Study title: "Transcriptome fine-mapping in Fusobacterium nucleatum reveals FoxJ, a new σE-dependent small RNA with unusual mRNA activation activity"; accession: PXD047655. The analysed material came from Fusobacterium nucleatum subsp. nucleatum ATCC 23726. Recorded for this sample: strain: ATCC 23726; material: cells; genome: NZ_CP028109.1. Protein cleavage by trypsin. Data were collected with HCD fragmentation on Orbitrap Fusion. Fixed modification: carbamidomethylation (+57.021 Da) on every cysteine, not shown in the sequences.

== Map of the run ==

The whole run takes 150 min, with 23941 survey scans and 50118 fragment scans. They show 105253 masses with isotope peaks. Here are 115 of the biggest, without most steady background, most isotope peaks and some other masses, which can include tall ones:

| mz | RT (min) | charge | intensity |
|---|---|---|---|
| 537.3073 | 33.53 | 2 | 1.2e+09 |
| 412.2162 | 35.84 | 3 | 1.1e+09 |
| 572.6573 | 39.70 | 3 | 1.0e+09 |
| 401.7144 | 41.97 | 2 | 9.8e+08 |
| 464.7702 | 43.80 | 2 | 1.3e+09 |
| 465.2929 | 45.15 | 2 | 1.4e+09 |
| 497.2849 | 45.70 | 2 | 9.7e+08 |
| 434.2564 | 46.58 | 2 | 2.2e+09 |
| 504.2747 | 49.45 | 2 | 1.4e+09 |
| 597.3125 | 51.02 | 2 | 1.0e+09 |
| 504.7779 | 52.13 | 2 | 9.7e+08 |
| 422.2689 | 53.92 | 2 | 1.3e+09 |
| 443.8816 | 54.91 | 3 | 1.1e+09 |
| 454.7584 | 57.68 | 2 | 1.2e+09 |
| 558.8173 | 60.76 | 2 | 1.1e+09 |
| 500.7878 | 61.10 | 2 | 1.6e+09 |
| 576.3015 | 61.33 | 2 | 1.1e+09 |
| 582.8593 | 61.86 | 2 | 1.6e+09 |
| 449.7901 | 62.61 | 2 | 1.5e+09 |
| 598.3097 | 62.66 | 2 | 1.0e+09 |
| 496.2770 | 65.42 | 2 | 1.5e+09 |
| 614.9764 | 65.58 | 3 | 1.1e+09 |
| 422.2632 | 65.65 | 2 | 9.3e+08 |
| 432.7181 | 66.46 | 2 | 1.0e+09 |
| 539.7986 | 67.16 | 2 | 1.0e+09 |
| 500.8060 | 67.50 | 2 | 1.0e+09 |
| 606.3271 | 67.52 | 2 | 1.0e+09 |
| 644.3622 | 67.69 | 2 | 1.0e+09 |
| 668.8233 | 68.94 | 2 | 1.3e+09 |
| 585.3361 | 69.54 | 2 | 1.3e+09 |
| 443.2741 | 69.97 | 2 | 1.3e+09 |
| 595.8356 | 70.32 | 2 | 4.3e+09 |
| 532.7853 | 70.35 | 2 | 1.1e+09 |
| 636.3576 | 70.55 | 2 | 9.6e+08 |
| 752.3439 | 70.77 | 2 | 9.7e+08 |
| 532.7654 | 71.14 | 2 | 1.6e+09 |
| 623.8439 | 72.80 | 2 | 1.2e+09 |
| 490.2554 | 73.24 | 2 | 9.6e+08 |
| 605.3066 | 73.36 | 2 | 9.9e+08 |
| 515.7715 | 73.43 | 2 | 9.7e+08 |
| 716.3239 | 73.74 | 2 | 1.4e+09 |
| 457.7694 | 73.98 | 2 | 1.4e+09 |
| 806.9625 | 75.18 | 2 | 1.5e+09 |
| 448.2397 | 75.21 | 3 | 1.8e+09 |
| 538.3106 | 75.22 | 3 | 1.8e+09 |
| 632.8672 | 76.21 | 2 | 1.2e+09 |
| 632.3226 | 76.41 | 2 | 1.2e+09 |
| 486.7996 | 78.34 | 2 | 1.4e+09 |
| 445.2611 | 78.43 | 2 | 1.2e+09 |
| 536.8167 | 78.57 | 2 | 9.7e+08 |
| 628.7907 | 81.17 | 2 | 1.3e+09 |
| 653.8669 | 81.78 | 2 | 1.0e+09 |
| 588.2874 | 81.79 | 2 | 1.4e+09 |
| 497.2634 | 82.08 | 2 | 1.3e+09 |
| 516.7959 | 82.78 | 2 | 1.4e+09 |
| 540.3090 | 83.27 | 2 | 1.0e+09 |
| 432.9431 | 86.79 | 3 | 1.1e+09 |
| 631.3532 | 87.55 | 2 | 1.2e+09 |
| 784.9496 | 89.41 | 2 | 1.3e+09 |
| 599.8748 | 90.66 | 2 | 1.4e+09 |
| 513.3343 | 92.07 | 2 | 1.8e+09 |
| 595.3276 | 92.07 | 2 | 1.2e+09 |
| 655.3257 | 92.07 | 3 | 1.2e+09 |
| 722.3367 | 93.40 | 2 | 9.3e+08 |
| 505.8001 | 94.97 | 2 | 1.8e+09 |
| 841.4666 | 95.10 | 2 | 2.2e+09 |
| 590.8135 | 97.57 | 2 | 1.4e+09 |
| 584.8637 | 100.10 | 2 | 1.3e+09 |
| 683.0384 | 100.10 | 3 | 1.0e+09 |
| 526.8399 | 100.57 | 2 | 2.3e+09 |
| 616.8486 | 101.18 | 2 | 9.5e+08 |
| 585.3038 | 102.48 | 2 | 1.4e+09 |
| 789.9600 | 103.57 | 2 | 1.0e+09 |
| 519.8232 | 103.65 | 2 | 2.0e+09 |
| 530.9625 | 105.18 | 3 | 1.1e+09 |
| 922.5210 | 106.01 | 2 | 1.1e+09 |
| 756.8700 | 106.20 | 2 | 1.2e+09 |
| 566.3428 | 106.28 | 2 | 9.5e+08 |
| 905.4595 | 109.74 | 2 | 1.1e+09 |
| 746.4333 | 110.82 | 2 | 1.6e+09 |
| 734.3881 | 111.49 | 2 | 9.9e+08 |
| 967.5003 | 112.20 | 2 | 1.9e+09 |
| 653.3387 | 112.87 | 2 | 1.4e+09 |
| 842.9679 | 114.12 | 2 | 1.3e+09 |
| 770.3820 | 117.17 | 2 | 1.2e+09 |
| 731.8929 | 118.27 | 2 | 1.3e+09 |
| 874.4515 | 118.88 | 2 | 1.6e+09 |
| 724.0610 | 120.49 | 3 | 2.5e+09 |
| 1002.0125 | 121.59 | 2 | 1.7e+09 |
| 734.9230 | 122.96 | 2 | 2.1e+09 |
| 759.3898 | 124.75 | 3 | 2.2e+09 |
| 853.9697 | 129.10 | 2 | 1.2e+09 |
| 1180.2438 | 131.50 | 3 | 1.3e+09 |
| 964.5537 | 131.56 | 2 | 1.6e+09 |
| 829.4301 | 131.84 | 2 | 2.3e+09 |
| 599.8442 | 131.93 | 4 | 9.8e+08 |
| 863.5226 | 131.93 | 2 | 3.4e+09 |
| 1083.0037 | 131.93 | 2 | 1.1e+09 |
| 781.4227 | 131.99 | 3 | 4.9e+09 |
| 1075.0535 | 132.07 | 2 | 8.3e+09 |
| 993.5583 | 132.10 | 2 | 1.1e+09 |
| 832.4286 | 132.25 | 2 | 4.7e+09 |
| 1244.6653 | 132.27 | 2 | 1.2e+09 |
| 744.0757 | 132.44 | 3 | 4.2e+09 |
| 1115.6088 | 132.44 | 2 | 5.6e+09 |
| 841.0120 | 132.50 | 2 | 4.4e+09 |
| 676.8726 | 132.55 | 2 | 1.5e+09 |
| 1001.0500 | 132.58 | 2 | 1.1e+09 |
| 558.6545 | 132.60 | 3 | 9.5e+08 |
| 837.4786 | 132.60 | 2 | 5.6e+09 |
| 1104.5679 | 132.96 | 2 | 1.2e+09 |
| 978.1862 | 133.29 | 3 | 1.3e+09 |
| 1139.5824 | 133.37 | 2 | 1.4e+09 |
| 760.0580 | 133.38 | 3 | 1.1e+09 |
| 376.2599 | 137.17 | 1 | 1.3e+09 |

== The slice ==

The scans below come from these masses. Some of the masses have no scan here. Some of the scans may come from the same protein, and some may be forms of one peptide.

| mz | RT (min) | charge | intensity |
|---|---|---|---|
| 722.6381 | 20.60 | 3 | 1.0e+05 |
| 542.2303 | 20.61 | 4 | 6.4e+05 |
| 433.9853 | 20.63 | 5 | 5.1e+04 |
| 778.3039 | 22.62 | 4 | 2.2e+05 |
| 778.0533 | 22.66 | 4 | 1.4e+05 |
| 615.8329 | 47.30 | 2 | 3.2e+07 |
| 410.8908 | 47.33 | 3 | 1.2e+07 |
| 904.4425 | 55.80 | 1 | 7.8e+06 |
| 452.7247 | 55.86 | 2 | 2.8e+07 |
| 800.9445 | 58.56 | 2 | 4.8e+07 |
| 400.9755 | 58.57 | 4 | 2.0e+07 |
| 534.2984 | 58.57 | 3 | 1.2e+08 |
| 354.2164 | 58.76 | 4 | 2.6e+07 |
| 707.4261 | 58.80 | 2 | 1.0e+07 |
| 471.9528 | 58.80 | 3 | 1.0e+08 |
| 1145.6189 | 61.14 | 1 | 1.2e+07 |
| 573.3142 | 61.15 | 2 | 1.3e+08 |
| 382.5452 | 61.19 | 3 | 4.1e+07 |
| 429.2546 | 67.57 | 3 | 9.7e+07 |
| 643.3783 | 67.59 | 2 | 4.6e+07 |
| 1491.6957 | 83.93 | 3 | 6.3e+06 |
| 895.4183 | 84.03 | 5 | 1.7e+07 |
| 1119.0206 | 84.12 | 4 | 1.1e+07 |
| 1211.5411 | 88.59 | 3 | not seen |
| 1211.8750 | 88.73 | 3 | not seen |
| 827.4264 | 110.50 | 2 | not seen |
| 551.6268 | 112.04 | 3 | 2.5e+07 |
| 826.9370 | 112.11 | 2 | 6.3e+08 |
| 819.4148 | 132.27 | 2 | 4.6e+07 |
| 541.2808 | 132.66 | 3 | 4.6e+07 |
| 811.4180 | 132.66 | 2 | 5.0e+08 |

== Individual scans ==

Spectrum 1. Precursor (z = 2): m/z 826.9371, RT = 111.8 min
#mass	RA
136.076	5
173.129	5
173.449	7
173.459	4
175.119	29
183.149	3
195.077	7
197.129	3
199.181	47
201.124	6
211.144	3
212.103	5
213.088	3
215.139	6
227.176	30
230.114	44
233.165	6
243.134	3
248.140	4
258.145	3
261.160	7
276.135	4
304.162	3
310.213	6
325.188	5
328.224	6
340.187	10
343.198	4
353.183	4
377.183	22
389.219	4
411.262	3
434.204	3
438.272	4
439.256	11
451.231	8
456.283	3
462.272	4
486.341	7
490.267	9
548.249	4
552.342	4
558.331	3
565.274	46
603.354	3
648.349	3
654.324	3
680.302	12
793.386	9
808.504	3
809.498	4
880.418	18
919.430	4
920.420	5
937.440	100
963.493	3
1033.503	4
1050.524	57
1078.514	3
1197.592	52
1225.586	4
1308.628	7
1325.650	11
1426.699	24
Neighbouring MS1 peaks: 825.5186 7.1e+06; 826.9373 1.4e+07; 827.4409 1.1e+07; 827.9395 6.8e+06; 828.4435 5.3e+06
Explained peaks: 173.129 -> internal SL-CO, 175.119 -> y1, 197.129 -> internal IT-H2O, 199.181 -> a2, 201.124 -> internal SL, 212.103 -> internal TQ-H2O, 215.139 -> internal IT, 227.176 -> b2, 230.114 -> internal TQ, 233.165 -> internal FL-CO, 248.140 -> internal QF-CO, 258.145 -> internal LGS, 261.160 -> internal FL, 276.135 -> internal QF, 304.162 -> y2, 310.213 -> b3-H2O, 325.188 -> internal ITQ-H2O, 328.224 -> b3, 343.198 -> internal ITQ, 377.183 -> internal TQF, 389.219 -> internal QFL, 434.204 -> y3-NH3, 438.272 -> b4-H2O, 439.256 -> b4-NH3, 451.231 -> y3, 456.283 -> b4, 490.267 -> internal ITQF, 548.249 -> y4-NH3, 565.274 -> y4, 603.354 -> b5, 654.324 -> y11-H2O²⁺, 680.302 -> y5, 793.386 -> y6, 880.418 -> y7, 919.430 -> y8-H2O, 920.420 -> y8-NH3, 937.440 -> y8, 1033.503 -> y9-NH3, 1050.524 -> y9, 1197.592 -> y10, 1308.628 -> y11-NH3, 1325.650 -> y11, 1426.699 -> y12
Hits:
* IITQFLGSLDNFER (0.99)
Protein: Protein GrpE (grpE, Q8RH07)

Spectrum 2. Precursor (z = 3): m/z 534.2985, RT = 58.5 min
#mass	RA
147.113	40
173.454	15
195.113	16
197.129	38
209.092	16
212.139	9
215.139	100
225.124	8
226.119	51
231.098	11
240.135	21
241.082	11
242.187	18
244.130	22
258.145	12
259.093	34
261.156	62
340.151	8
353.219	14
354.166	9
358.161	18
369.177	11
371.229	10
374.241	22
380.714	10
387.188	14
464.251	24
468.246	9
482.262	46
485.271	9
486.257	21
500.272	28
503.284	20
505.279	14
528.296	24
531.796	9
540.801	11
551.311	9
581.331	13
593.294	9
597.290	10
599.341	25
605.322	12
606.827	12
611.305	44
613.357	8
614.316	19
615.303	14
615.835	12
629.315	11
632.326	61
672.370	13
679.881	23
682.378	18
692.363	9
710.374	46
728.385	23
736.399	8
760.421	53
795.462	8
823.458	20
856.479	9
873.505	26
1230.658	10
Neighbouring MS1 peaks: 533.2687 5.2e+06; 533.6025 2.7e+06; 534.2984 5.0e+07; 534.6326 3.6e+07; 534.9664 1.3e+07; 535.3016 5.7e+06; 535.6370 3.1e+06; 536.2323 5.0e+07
Explained peaks: 147.113 -> y1, 215.139 -> a2, 225.124 -> b2-H2O, 231.098 -> internal EE-CO, 240.135 -> internal KE-H2O, 241.082 -> internal EE-H2O, 242.187 -> internal IK, 244.130 -> y2-NH3, 258.145 -> internal KE, 259.093 -> internal EE, 261.156 -> y2, 340.151 -> internal EEV-H2O, 353.219 -> b3-H2O, 358.161 -> internal EEV, 369.177 -> internal KEE-H2O, 371.229 -> b3, 374.241 -> y3, 380.714 -> y6²⁺, 387.188 -> internal KEE, 482.262 -> b4-H2O, 485.271 -> y4-H2O, 486.257 -> y4-NH3, 500.272 -> b4, 503.284 -> y4, 528.296 -> p-H2O³⁺, 540.801 -> b9-H2O²⁺, 551.311 -> y9²⁺, 605.322 -> b10-H2O²⁺, 606.827 -> y10-H2O²⁺, 611.305 -> b5-H2O, 615.303 -> y5-NH3, 615.835 -> y10²⁺, 629.315 -> b5, 632.326 -> y5, 679.881 -> y11²⁺, 710.374 -> b6-H2O, 728.385 -> b6, 760.421 -> y6, 823.458 -> b7-H2O, 856.479 -> y7-NH3, 873.505 -> y7, 1230.658 -> y10
Hits:
* EIKEEVLKEEINK (0.99)
Protein: Protein GrpE (grpE, Q8RH07)

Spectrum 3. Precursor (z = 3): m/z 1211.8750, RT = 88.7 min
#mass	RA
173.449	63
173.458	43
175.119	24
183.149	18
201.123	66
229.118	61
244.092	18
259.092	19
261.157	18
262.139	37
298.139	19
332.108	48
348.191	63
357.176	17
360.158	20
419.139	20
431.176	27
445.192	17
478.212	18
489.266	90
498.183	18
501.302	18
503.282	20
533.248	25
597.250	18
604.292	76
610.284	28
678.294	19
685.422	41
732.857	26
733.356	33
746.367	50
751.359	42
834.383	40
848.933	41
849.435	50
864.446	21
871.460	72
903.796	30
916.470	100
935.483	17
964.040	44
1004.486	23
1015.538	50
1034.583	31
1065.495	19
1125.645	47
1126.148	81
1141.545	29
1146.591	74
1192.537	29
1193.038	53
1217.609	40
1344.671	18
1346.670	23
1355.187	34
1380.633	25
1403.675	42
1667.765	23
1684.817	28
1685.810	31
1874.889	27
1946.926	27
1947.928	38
Explained peaks: 201.123 -> a2, 229.118 -> b2, 262.139 -> y2, 360.158 -> b3, 478.212 -> y4, 678.294 -> y6, 834.383 -> y8, 1004.486 -> y10, 1141.545 -> y11, 1192.537 -> y22²⁺, 1193.038 -> y22²⁺+i, 1667.765 -> y15
Hits:
* DIMSSEDVEEIPTEGAFNPEYHHAVGVEASEDK at M+2 (0.85)
* something unlisted (0.15)
Protein: a variant or close relative of Protein GrpE (grpE, Q8RH07)

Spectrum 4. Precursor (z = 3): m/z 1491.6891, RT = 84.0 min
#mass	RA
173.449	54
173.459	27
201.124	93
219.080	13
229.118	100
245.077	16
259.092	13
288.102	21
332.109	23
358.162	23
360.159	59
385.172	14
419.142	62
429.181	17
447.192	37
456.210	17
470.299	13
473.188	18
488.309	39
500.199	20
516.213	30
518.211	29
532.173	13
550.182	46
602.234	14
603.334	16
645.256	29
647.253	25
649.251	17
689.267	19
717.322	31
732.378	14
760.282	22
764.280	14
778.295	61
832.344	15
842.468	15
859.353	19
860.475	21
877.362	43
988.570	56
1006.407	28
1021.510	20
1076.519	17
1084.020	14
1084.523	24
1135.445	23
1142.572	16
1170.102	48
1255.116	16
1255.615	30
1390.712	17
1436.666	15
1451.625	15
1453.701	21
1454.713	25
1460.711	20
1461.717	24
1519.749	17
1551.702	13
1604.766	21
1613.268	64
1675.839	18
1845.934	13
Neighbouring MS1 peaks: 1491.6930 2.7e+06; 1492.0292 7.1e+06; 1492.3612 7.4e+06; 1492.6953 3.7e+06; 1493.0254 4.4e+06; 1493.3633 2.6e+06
Explained peaks: 201.124 -> a2, 219.080 -> internal MS, 229.118 -> b2, 245.077 -> internal ED, 259.092 -> internal EE, 332.109 -> internal SED, 358.162 -> internal VEE, 360.159 -> b3, 385.172 -> internal PTEG, 419.142 -> internal SSED, 429.181 -> b4-H2O, 447.192 -> b4, 456.210 -> internal PTEGA, 470.299 -> y4-H2O, 473.188 -> internal EDVE, 488.309 -> y4, 516.213 -> b5-H2O, 603.334 -> y5, 645.256 -> b6-H2O, 732.378 -> y6, 760.282 -> b7-H2O, 778.295 -> b7, 842.468 -> y7-H2O, 859.353 -> b8-H2O, 860.475 -> y7, 877.362 -> b8, 988.570 -> y8, 1006.407 -> b9, 1135.445 -> b10, 1255.116 -> y22²⁺, 1255.615 -> y22²⁺+i, 1390.712 -> y12, 1519.749 -> y13, 1604.766 -> y29-NH3²⁺, 1613.268 -> y29²⁺, 1675.839 -> y15, 1845.934 -> y17
Hits:
* DIMSSEDVEEIPTEGAFNPEYHHAVGVEASEDKKEDEIVK (0.90)
Protein: a variant or close relative of Protein GrpE (grpE, Q8RH07)

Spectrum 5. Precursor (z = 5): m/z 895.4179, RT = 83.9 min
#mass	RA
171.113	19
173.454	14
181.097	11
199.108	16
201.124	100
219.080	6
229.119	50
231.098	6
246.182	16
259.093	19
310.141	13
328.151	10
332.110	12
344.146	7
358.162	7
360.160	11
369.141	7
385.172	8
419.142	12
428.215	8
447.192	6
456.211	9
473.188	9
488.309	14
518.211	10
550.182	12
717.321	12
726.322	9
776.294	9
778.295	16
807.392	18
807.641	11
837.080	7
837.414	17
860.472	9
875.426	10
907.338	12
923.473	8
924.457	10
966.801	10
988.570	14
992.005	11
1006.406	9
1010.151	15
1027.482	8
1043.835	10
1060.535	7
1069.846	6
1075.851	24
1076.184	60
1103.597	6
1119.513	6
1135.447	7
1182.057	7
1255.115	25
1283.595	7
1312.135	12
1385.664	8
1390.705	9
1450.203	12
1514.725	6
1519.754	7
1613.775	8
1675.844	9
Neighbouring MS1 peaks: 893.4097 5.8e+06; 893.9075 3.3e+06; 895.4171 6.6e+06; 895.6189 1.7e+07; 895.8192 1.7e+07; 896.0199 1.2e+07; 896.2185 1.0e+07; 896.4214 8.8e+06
Same neutral mass as scan 4, at another charge and at about the same time. Shared peaks include that scan's b10, y4, y7, y8, y12, y13, y15 and y22²⁺.
Explained peaks: 171.113 -> internal AV, 181.097 -> internal PT-H2O, 199.108 -> internal PT, 201.124 -> a2, 219.080 -> internal MS, 229.119 -> b2, 231.098 -> internal TE, 246.182 -> y2, 259.093 -> internal EE, 310.141 -> internal PTE-H2O, 328.151 -> internal PTE, 332.110 -> internal SED, 344.146 -> internal EDV, 358.162 -> internal VEE, 360.160 -> b3, 385.172 -> internal PTEG, 419.142 -> internal SSED, 447.192 -> b4, 456.211 -> internal PTEGA, 473.188 -> internal EDVE, 488.309 -> y4, 778.295 -> b7, 837.080 -> y22³⁺, 837.414 -> y22³⁺+i, 860.472 -> y7, 923.473 -> y17²⁺, 966.801 -> y26³⁺, 988.570 -> y8, 992.005 -> y18²⁺, 1006.406 -> b9, 1060.535 -> y19²⁺, 1075.851 -> y29³⁺, 1076.184 -> y29³⁺+i, 1103.597 -> y9, 1135.447 -> b10, 1255.115 -> y22²⁺, 1312.135 -> y23²⁺, 1385.664 -> y24²⁺, 1390.705 -> y12, 1519.754 -> y13, 1675.844 -> y15
Hits:
* DIMSSEDVEEIPTEGAFNPEYHHAVGVEASEDKKEDEIVK (0.99)
Protein: a variant or close relative of Protein GrpE (grpE, Q8RH07)

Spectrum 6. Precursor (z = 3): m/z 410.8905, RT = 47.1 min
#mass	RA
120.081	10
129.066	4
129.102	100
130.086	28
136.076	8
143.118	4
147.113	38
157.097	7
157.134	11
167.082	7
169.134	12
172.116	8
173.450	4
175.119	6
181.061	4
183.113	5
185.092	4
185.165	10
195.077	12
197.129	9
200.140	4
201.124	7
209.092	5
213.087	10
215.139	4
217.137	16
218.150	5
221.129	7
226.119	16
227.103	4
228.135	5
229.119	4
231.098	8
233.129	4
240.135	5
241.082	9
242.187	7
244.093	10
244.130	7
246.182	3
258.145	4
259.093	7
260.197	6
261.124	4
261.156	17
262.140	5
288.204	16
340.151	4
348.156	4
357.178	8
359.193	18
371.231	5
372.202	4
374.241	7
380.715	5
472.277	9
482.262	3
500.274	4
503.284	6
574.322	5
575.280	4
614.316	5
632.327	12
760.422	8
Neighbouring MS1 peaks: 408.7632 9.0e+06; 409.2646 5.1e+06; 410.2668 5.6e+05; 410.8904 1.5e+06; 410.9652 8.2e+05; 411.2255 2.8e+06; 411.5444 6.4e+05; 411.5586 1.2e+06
Relative to scan 2, the neutral mass is about 370.22 Da lighter. Recurring here: scan 2's y1, y2, y3, y4, y5, y6 and y6²⁺. Moved by the same mass: scan 2's b5 to 259.093 (b2 here).
Explained peaks: 129.102 -> y1-H2O, 130.086 -> y1-NH3, 147.113 -> y1, 231.098 -> a2, 241.082 -> b2-H2O, 244.130 -> y2-NH3, 259.093 -> b2, 261.156 -> y2, 340.151 -> b3-H2O, 357.178 -> internal EIN, 371.231 -> internal LKE, 372.202 -> y6-NH3²⁺, 374.241 -> y3, 380.715 -> y6²⁺, 500.274 -> internal LKEE, 503.284 -> y4, 614.316 -> y5-H2O, 632.327 -> y5, 760.422 -> y6
Hits:
* EEVLKEEINK (0.99)
Protein: Protein GrpE (grpE, Q8RH07)

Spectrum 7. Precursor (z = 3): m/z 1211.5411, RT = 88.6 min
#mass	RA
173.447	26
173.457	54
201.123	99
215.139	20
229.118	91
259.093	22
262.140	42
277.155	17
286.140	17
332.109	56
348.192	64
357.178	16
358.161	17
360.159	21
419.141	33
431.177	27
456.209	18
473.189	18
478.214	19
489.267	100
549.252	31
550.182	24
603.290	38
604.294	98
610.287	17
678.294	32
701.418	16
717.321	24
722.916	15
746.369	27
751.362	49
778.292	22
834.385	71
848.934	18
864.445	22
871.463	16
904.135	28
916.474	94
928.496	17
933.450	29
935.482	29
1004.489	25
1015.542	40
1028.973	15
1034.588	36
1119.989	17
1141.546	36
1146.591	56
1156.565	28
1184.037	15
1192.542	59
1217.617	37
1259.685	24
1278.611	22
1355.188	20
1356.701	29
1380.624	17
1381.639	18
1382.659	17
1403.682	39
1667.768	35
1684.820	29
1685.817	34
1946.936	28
Explained peaks: 201.123 -> a2, 229.118 -> b2, 262.140 -> y2, 286.140 -> internal GVE, 332.109 -> internal SED, 357.178 -> internal GVEA, 358.161 -> internal VEE, 360.159 -> b3, 419.141 -> internal SSED, 431.177 -> internal SEDV, 456.209 -> internal PTEGA, 473.189 -> internal EDVE, 478.214 -> y4, 549.252 -> y5, 678.294 -> y6, 778.292 -> b7, 834.385 -> y8, 933.450 -> y9, 1004.489 -> y10, 1028.973 -> y19²⁺, 1141.546 -> y11, 1184.037 -> y22-NH3²⁺, 1192.542 -> y22²⁺, 1278.611 -> y12, 1667.768 -> y15
Hits:
* DIMSSEDVEEIPTEGAFNPEYHHAVGVEASEDK at M+1 (0.90)
Protein: a variant or close relative of Protein GrpE (grpE, Q8RH07)

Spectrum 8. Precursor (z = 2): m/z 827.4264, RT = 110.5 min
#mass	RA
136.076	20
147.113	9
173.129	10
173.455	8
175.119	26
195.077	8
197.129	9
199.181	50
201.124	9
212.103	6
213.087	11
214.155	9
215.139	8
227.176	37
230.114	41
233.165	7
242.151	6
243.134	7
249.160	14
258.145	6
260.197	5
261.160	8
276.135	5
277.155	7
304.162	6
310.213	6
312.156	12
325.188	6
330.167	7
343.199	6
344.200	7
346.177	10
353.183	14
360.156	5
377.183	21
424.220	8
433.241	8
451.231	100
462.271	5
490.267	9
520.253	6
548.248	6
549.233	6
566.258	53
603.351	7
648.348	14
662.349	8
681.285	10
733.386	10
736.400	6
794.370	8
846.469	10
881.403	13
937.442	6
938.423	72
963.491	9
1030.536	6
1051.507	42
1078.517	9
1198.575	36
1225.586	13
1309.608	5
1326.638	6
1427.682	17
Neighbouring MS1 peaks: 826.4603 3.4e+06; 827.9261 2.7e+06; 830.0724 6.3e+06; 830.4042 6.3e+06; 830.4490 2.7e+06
Compared with scan 1, the neutral mass is about 0.98 Da heavier. Recurring here: that scan's b2, b5, y1, y2 and y3. Moved by the same mass: that scan's y4 to 566.258, y5 to 681.285, y6 to 794.370, y7 to 881.403, y8 to 938.423.
Explained peaks: 173.129 -> internal SL-CO, 175.119 -> y1, 197.129 -> internal IT-H2O, 199.181 -> a2, 201.124 -> internal SL, 212.103 -> internal TQ-H2O, 215.139 -> internal IT, 227.176 -> b2, 230.114 -> internal TQ, 233.165 -> internal FL-CO, 258.145 -> internal LGS, 261.160 -> internal FL, 276.135 -> internal QF, 304.162 -> y2, 310.213 -> b3-H2O, 325.188 -> internal ITQ-H2O, 343.199 -> internal ITQ, 377.183 -> internal TQF, 451.231 -> y3, 490.267 -> internal ITQF, 548.248 -> y4-H2O, 549.233 -> y4-NH3, 566.258 -> y4, 603.351 -> b5, 681.285 -> y5, 794.370 -> y6, 881.403 -> y7, 938.423 -> y8, 1051.507 -> y9, 1198.575 -> y10, 1309.608 -> y11-NH3, 1326.638 -> y11, 1427.682 -> y12
Hits:
* IITQFLGSLDN(+0.98)FER (0.99)
Protein: Protein GrpE (grpE, Q8RH07)

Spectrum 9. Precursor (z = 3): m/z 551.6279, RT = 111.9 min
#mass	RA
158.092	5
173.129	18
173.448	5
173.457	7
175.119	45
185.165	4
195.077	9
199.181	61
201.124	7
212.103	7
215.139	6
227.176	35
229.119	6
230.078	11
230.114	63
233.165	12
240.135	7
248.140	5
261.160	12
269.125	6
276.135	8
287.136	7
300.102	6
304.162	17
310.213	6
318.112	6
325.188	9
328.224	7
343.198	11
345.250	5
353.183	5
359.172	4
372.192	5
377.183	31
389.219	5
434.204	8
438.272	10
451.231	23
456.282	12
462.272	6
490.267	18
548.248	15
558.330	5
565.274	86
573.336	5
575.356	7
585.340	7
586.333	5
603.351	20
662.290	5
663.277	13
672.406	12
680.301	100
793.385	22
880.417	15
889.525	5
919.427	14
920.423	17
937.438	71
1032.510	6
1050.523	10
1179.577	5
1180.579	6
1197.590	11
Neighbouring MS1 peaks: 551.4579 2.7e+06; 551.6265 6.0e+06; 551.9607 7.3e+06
Same neutral mass as scan 1, at another charge and at about the same time. Shared peaks include that scan's y3, y4, y5, y6, y7, y8, y9 and y10.
Explained peaks: 158.092 -> y1-NH3, 173.129 -> internal SL-CO, 175.119 -> y1, 199.181 -> a2, 201.124 -> internal SL, 212.103 -> internal TQ-H2O, 215.139 -> internal IT, 227.176 -> b2, 229.119 -> internal LD, 230.078 -> internal DN, 230.114 -> internal TQ, 233.165 -> internal FL-CO, 248.140 -> internal QF-CO, 261.160 -> internal FL, 276.135 -> internal QF, 287.136 -> y2-NH3, 304.162 -> y2, 310.213 -> b3-H2O, 325.188 -> internal ITQ-H2O, 328.224 -> b3, 343.198 -> internal ITQ, 359.172 -> internal TQF-H2O, 377.183 -> internal TQF, 389.219 -> internal QFL, 434.204 -> y3-NH3, 438.272 -> b4-H2O, 451.231 -> y3, 456.282 -> b4, 490.267 -> internal ITQF, 548.248 -> y4-NH3, 565.274 -> y4, 575.356 -> a5, 585.340 -> b5-H2O, 603.351 -> b5, 662.290 -> y5-H2O, 663.277 -> y5-NH3, 680.301 -> y5, 793.385 -> y6, 880.417 -> y7, 919.427 -> y8-H2O, 937.438 -> y8, 1032.510 -> y9-H2O, 1050.523 -> y9, 1179.577 -> y10-H2O, 1180.579 -> y10-H2O+i, 1197.590 -> y10
Hits:
* IITQFLGSLDNFER (0.99)
Protein: Protein GrpE (grpE, Q8RH07)

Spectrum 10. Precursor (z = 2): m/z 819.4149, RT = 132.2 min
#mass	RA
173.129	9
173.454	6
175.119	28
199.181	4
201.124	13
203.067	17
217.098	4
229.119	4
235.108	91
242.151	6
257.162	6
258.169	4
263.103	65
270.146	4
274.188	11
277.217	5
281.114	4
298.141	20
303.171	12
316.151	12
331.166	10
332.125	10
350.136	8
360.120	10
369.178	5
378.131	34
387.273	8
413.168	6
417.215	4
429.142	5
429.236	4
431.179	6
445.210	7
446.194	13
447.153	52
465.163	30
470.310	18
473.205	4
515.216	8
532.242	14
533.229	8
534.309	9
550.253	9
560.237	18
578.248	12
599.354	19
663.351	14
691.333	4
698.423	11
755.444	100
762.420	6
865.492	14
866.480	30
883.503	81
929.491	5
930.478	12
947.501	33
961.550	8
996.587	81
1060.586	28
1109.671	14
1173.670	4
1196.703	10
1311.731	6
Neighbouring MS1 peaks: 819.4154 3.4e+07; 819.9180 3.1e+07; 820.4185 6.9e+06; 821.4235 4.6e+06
Explained peaks: 173.129 -> internal SL-CO, 175.119 -> y1, 201.124 -> internal SL, 203.067 -> internal DS, 229.119 -> internal VE, 235.108 -> a2, 242.151 -> internal LQ, 257.162 -> y2-NH3, 263.103 -> b2, 274.188 -> y2, 298.141 -> internal DSL-H2O, 316.151 -> internal DSL, 350.136 -> a3, 360.120 -> b3-H2O, 378.131 -> b3, 387.273 -> y3, 429.236 -> internal DSLL, 447.153 -> b4-H2O, 465.163 -> b4, 470.310 -> y4-CH4SO, 534.309 -> y4, 550.253 -> a5, 560.237 -> b5-H2O, 578.248 -> b5, 599.354 -> y5-CH4SO, 663.351 -> y5, 691.333 -> b6, 698.423 -> y6-CH4SO, 755.444 -> y7-CH4SO, 762.420 -> y6, 883.503 -> y8-CH4SO, 929.491 -> y8-H2O, 930.478 -> y8-NH3, 947.501 -> y8, 996.587 -> y9-CH4SO, 1060.586 -> y9, 1109.671 -> y10-CH4SO, 1173.670 -> y10, 1196.703 -> y11-CH4SO, 1311.731 -> y12-CH4SO
Hits:
* DFDSLLQGVEM(+15.99)IVR (0.99)
Protein: Protein GrpE (grpE, Q8RH07)

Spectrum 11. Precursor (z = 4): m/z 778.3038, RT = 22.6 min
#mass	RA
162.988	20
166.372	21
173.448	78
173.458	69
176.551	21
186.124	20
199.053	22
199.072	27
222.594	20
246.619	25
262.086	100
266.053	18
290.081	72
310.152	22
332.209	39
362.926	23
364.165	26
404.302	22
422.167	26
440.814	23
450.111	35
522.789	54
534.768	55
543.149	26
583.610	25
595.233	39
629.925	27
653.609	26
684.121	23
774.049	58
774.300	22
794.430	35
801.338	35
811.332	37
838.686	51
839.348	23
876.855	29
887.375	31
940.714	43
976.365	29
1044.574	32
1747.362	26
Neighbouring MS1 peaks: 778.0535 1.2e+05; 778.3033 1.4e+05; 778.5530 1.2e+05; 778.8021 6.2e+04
Explained peaks: 186.124 -> y2-H2O, 262.086 -> a2, 290.081 -> b2, 364.165 -> y3, 422.167 -> y7-H2O²⁺, 450.111 -> b3, 595.233 -> y5, 629.925 -> y15³⁺, 653.609 -> y16³⁺, 801.338 -> y20³⁺, 811.332 -> y13²⁺, 887.375 -> y22³⁺, 940.714 -> y23³⁺, 976.365 -> y8
Hits:
* CECEEGKEEAHEHEHKNDEHACCGK at M+1 (0.90)
Protein: a variant or close relative of Protein GrpE (grpE, Q8RH07)

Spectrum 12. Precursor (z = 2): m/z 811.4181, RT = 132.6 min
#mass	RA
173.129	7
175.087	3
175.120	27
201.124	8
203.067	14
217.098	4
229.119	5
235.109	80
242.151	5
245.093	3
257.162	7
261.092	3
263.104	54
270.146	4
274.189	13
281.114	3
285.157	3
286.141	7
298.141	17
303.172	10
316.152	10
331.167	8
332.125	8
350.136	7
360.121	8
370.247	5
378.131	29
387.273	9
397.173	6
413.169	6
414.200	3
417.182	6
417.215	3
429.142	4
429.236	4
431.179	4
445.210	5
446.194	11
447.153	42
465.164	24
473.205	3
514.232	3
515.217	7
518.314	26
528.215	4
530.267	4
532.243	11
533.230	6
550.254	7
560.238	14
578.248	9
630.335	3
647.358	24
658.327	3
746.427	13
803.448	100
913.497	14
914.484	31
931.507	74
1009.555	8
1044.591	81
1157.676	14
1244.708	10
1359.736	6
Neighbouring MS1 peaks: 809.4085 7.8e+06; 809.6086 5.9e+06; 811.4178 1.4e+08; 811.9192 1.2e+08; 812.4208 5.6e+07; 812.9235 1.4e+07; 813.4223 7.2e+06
Against scan 10, this peptide measures about 15.99 Da lighter. Recurring here: that scan's b2, b3, b4, b5, y1, y2 and y3. Moved by the same mass: that scan's y4 to 518.314, y5 to 647.358, y6 to 746.427, y8 to 931.507, y9 to 1044.591.
Explained peaks: 173.129 -> internal SL-CO, 175.120 -> y1, 201.124 -> internal SL, 203.067 -> internal DS, 229.119 -> internal VE, 235.109 -> a2, 242.151 -> internal LQ, 245.093 -> b2-H2O, 257.162 -> y2-NH3, 261.092 -> internal EM, 263.104 -> b2, 274.189 -> y2, 285.157 -> internal QGV, 286.141 -> internal GVE, 298.141 -> internal DSL-H2O, 316.152 -> internal DSL, 350.136 -> a3, 360.121 -> b3-H2O, 370.247 -> y3-NH3, 378.131 -> b3, 387.273 -> y3, 414.200 -> internal QGVE, 417.182 -> internal GVEM, 429.236 -> internal DSLL, 447.153 -> b4-H2O, 465.164 -> b4, 518.314 -> y4, 550.254 -> a5, 560.238 -> b5-H2O, 578.248 -> b5, 630.335 -> y5-NH3, 647.358 -> y5, 746.427 -> y6, 803.448 -> y7, 913.497 -> y8-H2O, 914.484 -> y8-NH3, 931.507 -> y8, 1044.591 -> y9, 1157.676 -> y10, 1244.708 -> y11, 1359.736 -> y12
Hits:
* DFDSLLQGVEMIVR (0.99)
Protein: Protein GrpE (grpE, Q8RH07)

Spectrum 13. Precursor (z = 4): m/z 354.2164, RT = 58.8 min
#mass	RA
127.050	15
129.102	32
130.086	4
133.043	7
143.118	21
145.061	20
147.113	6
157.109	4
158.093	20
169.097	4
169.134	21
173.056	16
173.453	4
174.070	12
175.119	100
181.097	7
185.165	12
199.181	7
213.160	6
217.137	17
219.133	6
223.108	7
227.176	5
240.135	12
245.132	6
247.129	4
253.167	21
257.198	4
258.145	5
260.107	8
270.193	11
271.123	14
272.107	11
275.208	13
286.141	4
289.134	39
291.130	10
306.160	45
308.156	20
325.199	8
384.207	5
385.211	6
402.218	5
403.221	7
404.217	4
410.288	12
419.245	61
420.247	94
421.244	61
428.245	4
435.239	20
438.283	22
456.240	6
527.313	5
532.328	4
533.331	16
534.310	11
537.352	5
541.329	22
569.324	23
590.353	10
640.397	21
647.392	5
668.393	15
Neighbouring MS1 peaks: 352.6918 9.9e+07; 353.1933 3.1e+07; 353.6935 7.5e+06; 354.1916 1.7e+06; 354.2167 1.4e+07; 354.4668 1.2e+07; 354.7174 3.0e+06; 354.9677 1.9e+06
Explained peaks: 129.102 -> y1-H2O, 130.086 -> y1-NH3, 133.043 -> imm C(cam), 147.113 -> y1, 185.165 -> a2, 213.160 -> b2, 257.198 -> y2-H2O, 275.208 -> y2, 435.239 -> y3, 534.310 -> y4, 537.352 -> b5, 640.397 -> a6, 647.392 -> y5, 668.393 -> b6
Hits:
* VIRPAMVIVCKK (0.90)
Protein: Protein GrpE (grpE, Q8RH07)

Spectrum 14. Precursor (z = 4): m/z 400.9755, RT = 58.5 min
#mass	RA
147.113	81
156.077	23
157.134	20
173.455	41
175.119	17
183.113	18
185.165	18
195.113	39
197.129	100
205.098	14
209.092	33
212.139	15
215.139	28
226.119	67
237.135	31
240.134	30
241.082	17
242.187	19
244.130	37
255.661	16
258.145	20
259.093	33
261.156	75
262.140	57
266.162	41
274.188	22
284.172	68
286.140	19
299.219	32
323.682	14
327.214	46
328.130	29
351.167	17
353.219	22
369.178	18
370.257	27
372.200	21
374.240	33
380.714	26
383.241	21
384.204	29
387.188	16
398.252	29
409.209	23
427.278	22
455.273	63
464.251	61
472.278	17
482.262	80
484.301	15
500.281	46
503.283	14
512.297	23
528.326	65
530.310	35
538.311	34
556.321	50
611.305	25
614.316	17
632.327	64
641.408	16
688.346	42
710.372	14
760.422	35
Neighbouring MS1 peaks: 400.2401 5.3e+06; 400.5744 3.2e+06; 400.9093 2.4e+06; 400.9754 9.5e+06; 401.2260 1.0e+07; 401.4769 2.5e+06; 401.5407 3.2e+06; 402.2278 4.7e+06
The same neutral mass as scan 2, at another charge and at about the same time. The peaks in common include scan 2's y1, y2, y3, y4, y5, y6 and y6²⁺.
Explained peaks: 147.113 -> y1, 215.139 -> a2, 244.130 -> y2-NH3, 261.156 -> y2, 353.219 -> b3-H2O, 369.178 -> internal KEE-H2O, 372.200 -> y6-NH3²⁺, 374.240 -> y3, 380.714 -> y6²⁺, 387.188 -> internal KEE, 482.262 -> b4-H2O, 503.283 -> y4, 611.305 -> b5-H2O, 632.327 -> y5, 710.372 -> b6-H2O, 760.422 -> y6
Hits:
* EIKEEVLKEEINK (0.95)
Protein: Protein GrpE (grpE, Q8RH07)
Probable second peptide in the scan: RGIAGTIFVHK (3+), giving 284.172 -> y2, 327.214 -> b3, 383.241 -> y3, 398.252 -> b4, 455.273 -> b5, 530.310 -> y4, 556.321 -> b6

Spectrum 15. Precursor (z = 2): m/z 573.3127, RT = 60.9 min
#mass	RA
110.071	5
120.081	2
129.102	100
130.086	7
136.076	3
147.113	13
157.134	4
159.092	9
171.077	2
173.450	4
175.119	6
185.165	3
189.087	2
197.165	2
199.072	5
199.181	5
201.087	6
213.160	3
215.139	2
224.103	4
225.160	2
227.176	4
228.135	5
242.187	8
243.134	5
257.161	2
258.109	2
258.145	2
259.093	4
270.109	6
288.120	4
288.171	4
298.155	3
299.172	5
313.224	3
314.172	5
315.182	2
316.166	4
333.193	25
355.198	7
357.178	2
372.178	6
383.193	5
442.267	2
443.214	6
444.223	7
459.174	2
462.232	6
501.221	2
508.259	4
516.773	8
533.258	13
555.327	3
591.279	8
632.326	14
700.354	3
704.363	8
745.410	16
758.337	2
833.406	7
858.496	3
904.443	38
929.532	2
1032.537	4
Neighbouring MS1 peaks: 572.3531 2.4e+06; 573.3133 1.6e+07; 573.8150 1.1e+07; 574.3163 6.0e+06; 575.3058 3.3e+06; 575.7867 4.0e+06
Explained peaks: 129.102 -> y1-H2O, 130.086 -> y1-NH3, 147.113 -> y1, 159.092 -> imm W, 225.160 -> b2-NH3, 242.187 -> b2, 313.224 -> b3, 314.172 -> internal AEI, 315.182 -> y2-H2O, 316.166 -> y2-NH3, 333.193 -> y2, 372.178 -> internal EIE, 442.267 -> b4, 443.214 -> internal AEIE, 444.223 -> y3-H2O, 462.232 -> y3, 501.221 -> internal EIEE, 508.259 -> y8-NH3²⁺, 516.773 -> y8²⁺, 591.279 -> y4, 704.363 -> y5, 833.406 -> y6, 904.443 -> y7, 1032.537 -> y8
Hits:
* LKAEIEEWK (0.99)
Protein: Protein GrpE (grpE, Q8RH07)

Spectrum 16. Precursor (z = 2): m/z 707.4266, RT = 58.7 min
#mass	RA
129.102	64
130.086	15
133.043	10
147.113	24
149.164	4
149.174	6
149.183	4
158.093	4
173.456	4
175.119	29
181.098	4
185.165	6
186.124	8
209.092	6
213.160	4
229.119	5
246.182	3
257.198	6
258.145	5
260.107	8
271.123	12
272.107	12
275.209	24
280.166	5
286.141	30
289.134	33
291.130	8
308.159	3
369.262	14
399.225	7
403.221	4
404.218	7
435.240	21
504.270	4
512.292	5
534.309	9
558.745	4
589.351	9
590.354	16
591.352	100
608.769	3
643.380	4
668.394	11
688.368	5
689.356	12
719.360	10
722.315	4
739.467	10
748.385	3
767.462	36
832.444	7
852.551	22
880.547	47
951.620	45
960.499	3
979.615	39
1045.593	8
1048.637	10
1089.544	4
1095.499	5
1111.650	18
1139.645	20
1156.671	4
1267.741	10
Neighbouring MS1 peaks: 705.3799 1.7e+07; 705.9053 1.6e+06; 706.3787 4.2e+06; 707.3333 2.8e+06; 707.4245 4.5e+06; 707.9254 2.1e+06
Same neutral mass as scan 13, in a different charge state and at about the same time. The peaks in common include scan 13's b2, b6, y1, y2, y3 and y4.
Explained peaks: 129.102 -> y1-H2O, 130.086 -> y1-NH3, 133.043 -> imm C(cam), 147.113 -> y1, 185.165 -> a2, 213.160 -> b2, 257.198 -> y2-H2O, 275.209 -> y2, 369.262 -> b3, 435.240 -> y3, 512.292 -> internal PAMVI, 534.309 -> y4, 668.394 -> b6, 739.467 -> a7, 767.462 -> b7, 852.551 -> a8, 880.547 -> b8, 951.620 -> a9, 979.615 -> b9, 1045.593 -> y9, 1111.650 -> a10, 1139.645 -> b10, 1267.741 -> b11
Hits:
* VIRPAMVIVCKK (0.99)
Protein: Protein GrpE (grpE, Q8RH07)
Probable second peptide in the scan: EPVEQLTNEEVK (2+), giving 246.182 -> y2, 504.270 -> y4, 719.360 -> y6, 832.444 -> y7, 960.499 -> y8, 1089.544 -> y9

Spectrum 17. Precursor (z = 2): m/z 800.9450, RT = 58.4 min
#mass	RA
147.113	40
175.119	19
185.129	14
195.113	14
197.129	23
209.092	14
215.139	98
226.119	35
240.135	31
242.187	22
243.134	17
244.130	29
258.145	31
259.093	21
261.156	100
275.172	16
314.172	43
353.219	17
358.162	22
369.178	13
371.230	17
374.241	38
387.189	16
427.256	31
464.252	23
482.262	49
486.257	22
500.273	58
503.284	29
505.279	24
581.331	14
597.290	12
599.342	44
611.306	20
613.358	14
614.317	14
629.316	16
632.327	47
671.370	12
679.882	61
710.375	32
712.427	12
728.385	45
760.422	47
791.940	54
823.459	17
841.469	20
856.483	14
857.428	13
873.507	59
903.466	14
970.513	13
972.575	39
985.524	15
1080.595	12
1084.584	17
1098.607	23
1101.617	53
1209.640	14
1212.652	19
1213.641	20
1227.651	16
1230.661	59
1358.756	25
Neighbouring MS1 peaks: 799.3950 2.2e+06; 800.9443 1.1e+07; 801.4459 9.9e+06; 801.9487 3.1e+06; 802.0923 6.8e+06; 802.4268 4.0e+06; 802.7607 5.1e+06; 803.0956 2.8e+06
Same neutral mass as scan 2, in a different charge state and at about the same time. Recurring here: that scan's y2, y3, y4, y5, y6, y7, y10 and y11²⁺.
Explained peaks: 147.113 -> y1, 215.139 -> a2, 240.135 -> internal KE-H2O, 242.187 -> internal IK, 243.134 -> b2, 244.130 -> y2-NH3, 258.145 -> internal KE, 259.093 -> internal EE, 261.156 -> y2, 353.219 -> b3-H2O, 358.162 -> internal EEV, 369.178 -> internal KEE-H2O, 371.230 -> b3, 374.241 -> y3, 387.189 -> internal KEE, 482.262 -> b4-H2O, 486.257 -> y4-NH3, 500.273 -> b4, 503.284 -> y4, 611.306 -> b5-H2O, 629.316 -> b5, 632.327 -> y5, 671.370 -> y11-NH3²⁺, 679.882 -> y11²⁺, 710.375 -> b6-H2O, 728.385 -> b6, 760.422 -> y6, 791.940 -> p-H2O²⁺, 823.459 -> b7-H2O, 841.469 -> b7, 856.483 -> y7-NH3, 873.507 -> y7, 972.575 -> y8, 1080.595 -> b9-H2O, 1084.584 -> y9-NH3, 1098.607 -> b9, 1101.617 -> y9, 1209.640 -> b10-H2O, 1212.652 -> y10-H2O, 1213.641 -> y10-NH3, 1227.651 -> b10, 1230.661 -> y10, 1358.756 -> y11
Hits:
* EIKEEVLKEEINK (0.99)
Protein: Protein GrpE (grpE, Q8RH07)

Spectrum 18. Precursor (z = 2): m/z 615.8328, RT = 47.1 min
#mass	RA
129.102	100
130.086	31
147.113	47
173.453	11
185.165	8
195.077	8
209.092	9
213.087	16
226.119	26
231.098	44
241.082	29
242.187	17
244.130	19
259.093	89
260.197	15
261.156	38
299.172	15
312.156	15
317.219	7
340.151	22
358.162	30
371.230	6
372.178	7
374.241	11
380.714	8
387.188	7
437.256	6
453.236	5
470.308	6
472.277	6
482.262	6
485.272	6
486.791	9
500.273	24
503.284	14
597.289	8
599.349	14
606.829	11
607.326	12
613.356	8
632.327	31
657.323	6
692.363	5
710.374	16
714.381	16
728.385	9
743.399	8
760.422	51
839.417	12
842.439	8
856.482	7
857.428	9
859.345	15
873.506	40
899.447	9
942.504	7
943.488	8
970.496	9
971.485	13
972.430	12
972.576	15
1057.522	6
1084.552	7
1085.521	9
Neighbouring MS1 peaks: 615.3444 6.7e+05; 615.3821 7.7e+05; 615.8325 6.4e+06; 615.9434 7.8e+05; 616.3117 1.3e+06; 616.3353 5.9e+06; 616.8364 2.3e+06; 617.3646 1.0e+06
The same neutral mass as scan 6, at another charge and at about the same time. Recurring here: scan 6's b2, y1, y2, y3, y4, y5, y6 and y6²⁺.
Explained peaks: 129.102 -> y1-H2O, 130.086 -> y1-NH3, 147.113 -> y1, 231.098 -> a2, 241.082 -> b2-H2O, 242.187 -> internal LK, 244.130 -> y2-NH3, 259.093 -> b2, 261.156 -> y2, 340.151 -> b3-H2O, 358.162 -> b3, 371.230 -> internal LKE, 372.178 -> internal EEI, 374.241 -> y3, 380.714 -> y6²⁺, 387.188 -> internal KEE, 437.256 -> y7²⁺, 453.236 -> b4-H2O, 485.272 -> y4-H2O, 486.791 -> y8²⁺, 500.273 -> internal LKEE, 503.284 -> y4, 606.829 -> p-H2O²⁺, 607.326 -> p-NH3²⁺, 632.327 -> y5, 710.374 -> b6-H2O, 728.385 -> b6, 743.399 -> y6-NH3, 760.422 -> y6, 839.417 -> b7-H2O, 856.482 -> y7-NH3, 857.428 -> b7, 873.506 -> y7, 972.576 -> y8, 1084.552 -> b9
Hits:
* EEVLKEEINK (0.99)
Protein: Protein GrpE (grpE, Q8RH07)

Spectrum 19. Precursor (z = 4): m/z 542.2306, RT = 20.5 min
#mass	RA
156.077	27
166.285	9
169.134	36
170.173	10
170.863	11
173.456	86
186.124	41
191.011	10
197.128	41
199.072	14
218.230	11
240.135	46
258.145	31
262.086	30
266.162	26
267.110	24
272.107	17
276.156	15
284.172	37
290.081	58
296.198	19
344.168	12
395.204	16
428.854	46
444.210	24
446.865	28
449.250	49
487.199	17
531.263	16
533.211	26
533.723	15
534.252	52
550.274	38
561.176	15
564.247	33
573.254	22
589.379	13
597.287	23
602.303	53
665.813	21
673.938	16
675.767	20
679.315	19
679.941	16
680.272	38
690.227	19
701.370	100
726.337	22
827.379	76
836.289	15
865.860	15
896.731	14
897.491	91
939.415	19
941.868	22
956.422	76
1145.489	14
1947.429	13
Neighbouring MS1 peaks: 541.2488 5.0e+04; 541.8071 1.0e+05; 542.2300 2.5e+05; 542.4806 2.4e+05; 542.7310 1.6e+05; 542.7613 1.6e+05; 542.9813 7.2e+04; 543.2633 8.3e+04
Explained peaks: 266.162 -> y2-H2O, 272.107 -> b2-NH3, 284.172 -> y2, 395.204 -> y3-H2O, 444.210 -> y7²⁺, 533.211 -> internal HEHE, 550.274 -> y4, 561.176 -> b4-NH3, 564.247 -> y9-H2O²⁺, 573.254 -> y9²⁺, 665.813 -> y11²⁺, 673.938 -> b16³⁺, 675.767 -> b11²⁺, 679.315 -> y5, 679.941 -> y16³⁺, 680.272 -> y16³⁺+i, 690.227 -> b5-NH3, 836.289 -> b6, 865.860 -> y14-H2O²⁺, 941.868 -> b15²⁺, 1145.489 -> y9
Hits:
* KCECEEGKEEAHEHEHK (0.99)
Protein: a variant or close relative of Protein GrpE (grpE, Q8RH07)

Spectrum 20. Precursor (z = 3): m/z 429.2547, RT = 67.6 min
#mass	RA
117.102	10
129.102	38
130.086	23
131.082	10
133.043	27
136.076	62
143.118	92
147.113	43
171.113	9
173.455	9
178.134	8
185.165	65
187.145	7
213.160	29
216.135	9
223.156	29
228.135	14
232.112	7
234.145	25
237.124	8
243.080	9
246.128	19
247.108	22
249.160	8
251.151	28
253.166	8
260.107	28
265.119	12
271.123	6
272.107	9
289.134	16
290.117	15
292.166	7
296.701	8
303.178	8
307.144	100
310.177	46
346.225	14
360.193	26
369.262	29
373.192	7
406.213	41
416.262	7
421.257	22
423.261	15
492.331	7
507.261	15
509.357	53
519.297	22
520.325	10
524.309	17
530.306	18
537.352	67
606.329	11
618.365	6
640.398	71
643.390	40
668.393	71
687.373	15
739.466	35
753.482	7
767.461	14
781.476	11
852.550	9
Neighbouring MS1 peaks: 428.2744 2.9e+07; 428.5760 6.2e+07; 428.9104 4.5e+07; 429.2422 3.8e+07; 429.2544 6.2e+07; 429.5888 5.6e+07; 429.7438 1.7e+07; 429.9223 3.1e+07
Relative to scan 13, the neutral mass is about 128.09 Da lighter. Shared peaks include scan 13's b2, b5, b6 and y1. Moved by the same mass: scan 13's y3 to 307.144 (y2 here), y4 to 406.213 (y3 here), y5 to 519.297 (y4 here).
Explained peaks: 129.102 -> y1-H2O, 130.086 -> y1-NH3, 133.043 -> imm C(cam), 147.113 -> y1, 185.165 -> a2, 213.160 -> b2, 289.134 -> y2-H2O, 290.117 -> y2-NH3, 307.144 -> y2, 369.262 -> b3, 373.192 -> internal IVC, 406.213 -> y3, 509.357 -> a5, 519.297 -> y4, 520.325 -> b5-NH3, 537.352 -> b5, 618.365 -> y5, 640.398 -> a6, 668.393 -> b6, 739.466 -> a7, 767.461 -> b7
Hits:
* VIRPAMVIVCK (0.99)
Protein: Protein GrpE (grpE, Q8RH07)

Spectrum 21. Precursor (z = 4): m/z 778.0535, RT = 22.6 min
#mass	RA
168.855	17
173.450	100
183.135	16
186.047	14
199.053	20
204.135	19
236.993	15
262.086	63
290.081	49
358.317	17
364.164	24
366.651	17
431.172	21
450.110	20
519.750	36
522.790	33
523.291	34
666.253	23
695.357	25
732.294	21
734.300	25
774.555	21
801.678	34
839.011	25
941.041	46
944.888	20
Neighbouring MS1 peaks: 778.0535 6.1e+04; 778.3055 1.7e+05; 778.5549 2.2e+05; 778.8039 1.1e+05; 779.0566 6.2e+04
Explained peaks: 204.135 -> y2, 262.086 -> a2, 290.081 -> b2, 364.164 -> y3, 366.651 -> y6²⁺, 431.172 -> y7²⁺, 450.110 -> b3, 732.294 -> y6, 734.300 -> y12-NH3²⁺
Hits:
* CECEEGKEEAHEHEHKNDEHACCGK (0.90)
Protein: a variant or close relative of Protein GrpE (grpE, Q8RH07)

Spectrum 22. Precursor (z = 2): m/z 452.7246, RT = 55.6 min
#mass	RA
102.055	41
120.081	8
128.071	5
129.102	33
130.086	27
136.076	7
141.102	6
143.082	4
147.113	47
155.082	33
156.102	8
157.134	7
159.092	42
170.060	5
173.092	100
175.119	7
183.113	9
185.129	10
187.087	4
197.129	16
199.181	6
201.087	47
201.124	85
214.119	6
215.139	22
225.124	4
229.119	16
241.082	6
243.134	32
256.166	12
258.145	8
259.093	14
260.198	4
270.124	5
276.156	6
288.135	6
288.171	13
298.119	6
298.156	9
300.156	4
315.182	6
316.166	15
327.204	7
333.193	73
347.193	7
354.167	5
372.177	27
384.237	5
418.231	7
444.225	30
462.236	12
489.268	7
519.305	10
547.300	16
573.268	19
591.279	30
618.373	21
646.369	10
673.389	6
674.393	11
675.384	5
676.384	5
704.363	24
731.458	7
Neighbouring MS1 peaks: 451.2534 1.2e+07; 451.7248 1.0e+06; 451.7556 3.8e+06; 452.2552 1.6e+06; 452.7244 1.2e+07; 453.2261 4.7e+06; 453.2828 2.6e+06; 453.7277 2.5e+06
Relative to scan 15, this peptide measures about 241.18 Da lighter. The peaks in common include that scan's y1, y2, y3, y4 and y5. Moved by the same mass: that scan's b4 to 201.087 (b2 here).
Explained peaks: 102.055 -> imm E, 129.102 -> y1-H2O, 130.086 -> y1-NH3, 147.113 -> y1, 159.092 -> imm W, 173.092 -> a2, 201.087 -> b2, 215.139 -> internal EI-CO, 225.124 -> internal EI-H2O, 241.082 -> internal EE-H2O, 243.134 -> internal EI, 259.093 -> internal EE, 315.182 -> y2-H2O, 316.166 -> y2-NH3, 333.193 -> y2, 354.167 -> internal EIE-H2O, 372.177 -> internal EIE, 444.225 -> y3-H2O, 462.236 -> y3, 573.268 -> y4-H2O, 591.279 -> y4, 704.363 -> y5
Hits:
* AEIEEWK (0.99)
Protein: Protein GrpE (grpE, Q8RH07)

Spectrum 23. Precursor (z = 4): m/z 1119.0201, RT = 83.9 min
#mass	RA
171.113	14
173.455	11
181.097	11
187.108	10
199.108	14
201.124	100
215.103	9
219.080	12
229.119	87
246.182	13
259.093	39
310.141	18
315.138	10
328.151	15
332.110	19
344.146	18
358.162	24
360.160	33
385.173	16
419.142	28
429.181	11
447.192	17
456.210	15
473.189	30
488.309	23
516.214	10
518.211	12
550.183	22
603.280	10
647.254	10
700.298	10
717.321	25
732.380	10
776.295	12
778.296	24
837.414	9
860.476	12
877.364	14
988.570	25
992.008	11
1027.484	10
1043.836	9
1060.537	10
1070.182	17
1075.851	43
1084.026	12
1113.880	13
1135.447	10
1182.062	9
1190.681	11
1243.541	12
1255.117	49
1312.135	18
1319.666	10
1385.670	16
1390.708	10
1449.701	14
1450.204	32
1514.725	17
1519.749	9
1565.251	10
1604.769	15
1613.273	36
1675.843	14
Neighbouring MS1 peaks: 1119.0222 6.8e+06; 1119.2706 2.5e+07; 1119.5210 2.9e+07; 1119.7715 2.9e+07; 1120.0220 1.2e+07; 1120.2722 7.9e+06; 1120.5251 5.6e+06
The same neutral mass as scan 5, in a different charge state and at about the same time. Shared peaks include scan 5's y13, y15, y18²⁺, y19²⁺, y22²⁺, y23²⁺, y24²⁺ and y29³⁺.
Explained peaks: 171.113 -> internal AV, 181.097 -> internal PT-H2O, 187.108 -> internal DV-CO, 199.108 -> internal PT, 201.124 -> a2, 215.103 -> internal DV, 219.080 -> internal MS, 229.119 -> b2, 246.182 -> y2, 259.093 -> internal EE, 310.141 -> internal PTE-H2O, 328.151 -> internal PTE, 332.110 -> internal SED, 344.146 -> internal EDV, 358.162 -> internal VEE, 360.160 -> b3, 385.173 -> internal PTEG, 419.142 -> internal SSED, 429.181 -> b4-H2O, 447.192 -> b4, 456.210 -> internal PTEGA, 473.189 -> internal EDVE, 488.309 -> y4, 516.214 -> b5-H2O, 603.280 -> internal PTEGAF, 732.380 -> y6, 778.296 -> b7, 860.476 -> y7, 877.364 -> b8, 988.570 -> y8, 992.008 -> y18²⁺, 1060.537 -> y19²⁺, 1075.851 -> y29³⁺, 1135.447 -> b10, 1255.117 -> y22²⁺, 1312.135 -> y23²⁺, 1319.666 -> y11, 1385.670 -> y24²⁺, 1390.708 -> y12, 1449.701 -> y26²⁺, 1450.204 -> y26²⁺+i, 1519.749 -> y13, 1604.769 -> y29-NH3²⁺, 1613.273 -> y29²⁺, 1675.843 -> y15
Hits:
* DIMSSEDVEEIPTEGAFNPEYHHAVGVEASEDKKEDEIVK (0.99)
Protein: a variant or close relative of Protein GrpE (grpE, Q8RH07)

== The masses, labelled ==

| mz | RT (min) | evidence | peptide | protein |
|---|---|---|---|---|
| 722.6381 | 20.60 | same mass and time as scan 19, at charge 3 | KCECEEGKEEAHEHEHK | a variant or close relative of grpE |
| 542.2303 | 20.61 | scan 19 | KCECEEGKEEAHEHEHK | a variant or close relative of grpE |
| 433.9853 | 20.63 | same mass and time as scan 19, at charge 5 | KCECEEGKEEAHEHEHK | a variant or close relative of grpE |
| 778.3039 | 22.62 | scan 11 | CECEEGKEEAHEHEHKNDEHACCGK at M+1 | a variant or close relative of grpE |
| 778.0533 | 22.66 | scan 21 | CECEEGKEEAHEHEHKNDEHACCGK | a variant or close relative of grpE |
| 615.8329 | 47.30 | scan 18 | EEVLKEEINK | grpE |
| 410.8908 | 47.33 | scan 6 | EEVLKEEINK | grpE |
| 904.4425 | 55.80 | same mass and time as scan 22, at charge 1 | AEIEEWK | grpE |
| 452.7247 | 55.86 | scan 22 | AEIEEWK | grpE |
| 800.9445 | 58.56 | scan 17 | EIKEEVLKEEINK | grpE |
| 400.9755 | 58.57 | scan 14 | EIKEEVLKEEINK | grpE |
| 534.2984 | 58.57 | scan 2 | EIKEEVLKEEINK | grpE |
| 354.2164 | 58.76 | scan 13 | VIRPAMVIVCKK | grpE |
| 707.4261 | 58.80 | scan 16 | VIRPAMVIVCKK | grpE |
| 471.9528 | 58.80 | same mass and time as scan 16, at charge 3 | VIRPAMVIVCKK | grpE |
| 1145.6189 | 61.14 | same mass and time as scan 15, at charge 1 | LKAEIEEWK | grpE |
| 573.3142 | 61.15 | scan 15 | LKAEIEEWK | grpE |
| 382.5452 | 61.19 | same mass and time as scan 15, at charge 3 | LKAEIEEWK | grpE |
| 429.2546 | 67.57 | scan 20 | VIRPAMVIVCK | grpE |
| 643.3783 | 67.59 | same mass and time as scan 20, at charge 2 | VIRPAMVIVCK | grpE |
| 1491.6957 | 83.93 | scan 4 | DIMSSEDVEEIPTEGAFNPEYHHAVGVEASEDKKEDEIVK | a variant or close relative of grpE |
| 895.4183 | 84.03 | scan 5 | DIMSSEDVEEIPTEGAFNPEYHHAVGVEASEDKKEDEIVK | a variant or close relative of grpE |
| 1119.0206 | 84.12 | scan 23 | DIMSSEDVEEIPTEGAFNPEYHHAVGVEASEDKKEDEIVK | a variant or close relative of grpE |
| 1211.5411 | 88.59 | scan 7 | DIMSSEDVEEIPTEGAFNPEYHHAVGVEASEDK at M+1 | a variant or close relative of grpE |
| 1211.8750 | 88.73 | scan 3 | DIMSSEDVEEIPTEGAFNPEYHHAVGVEASEDK at M+2 | a variant or close relative of grpE |
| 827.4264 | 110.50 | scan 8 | IITQFLGSLDN(+0.98)FER | grpE |
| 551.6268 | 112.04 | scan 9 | IITQFLGSLDNFER | grpE |
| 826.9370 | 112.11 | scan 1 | IITQFLGSLDNFER | grpE |
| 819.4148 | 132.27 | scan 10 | DFDSLLQGVEM(+15.99)IVR | grpE |
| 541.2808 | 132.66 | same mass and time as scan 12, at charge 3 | DFDSLLQGVEMIVR | grpE |
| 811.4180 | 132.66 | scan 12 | DFDSLLQGVEMIVR | grpE |

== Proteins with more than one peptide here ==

- Scans 1, 2, 3, 4, 5, 6, 7, 8, 9, 10, 11, 12, 13, 14, 15, 16, 17, 18, 19, 20, 21, 22 and 23: 12 peptides of Protein GrpE (grpE, Q8RH07) or of its close relatives.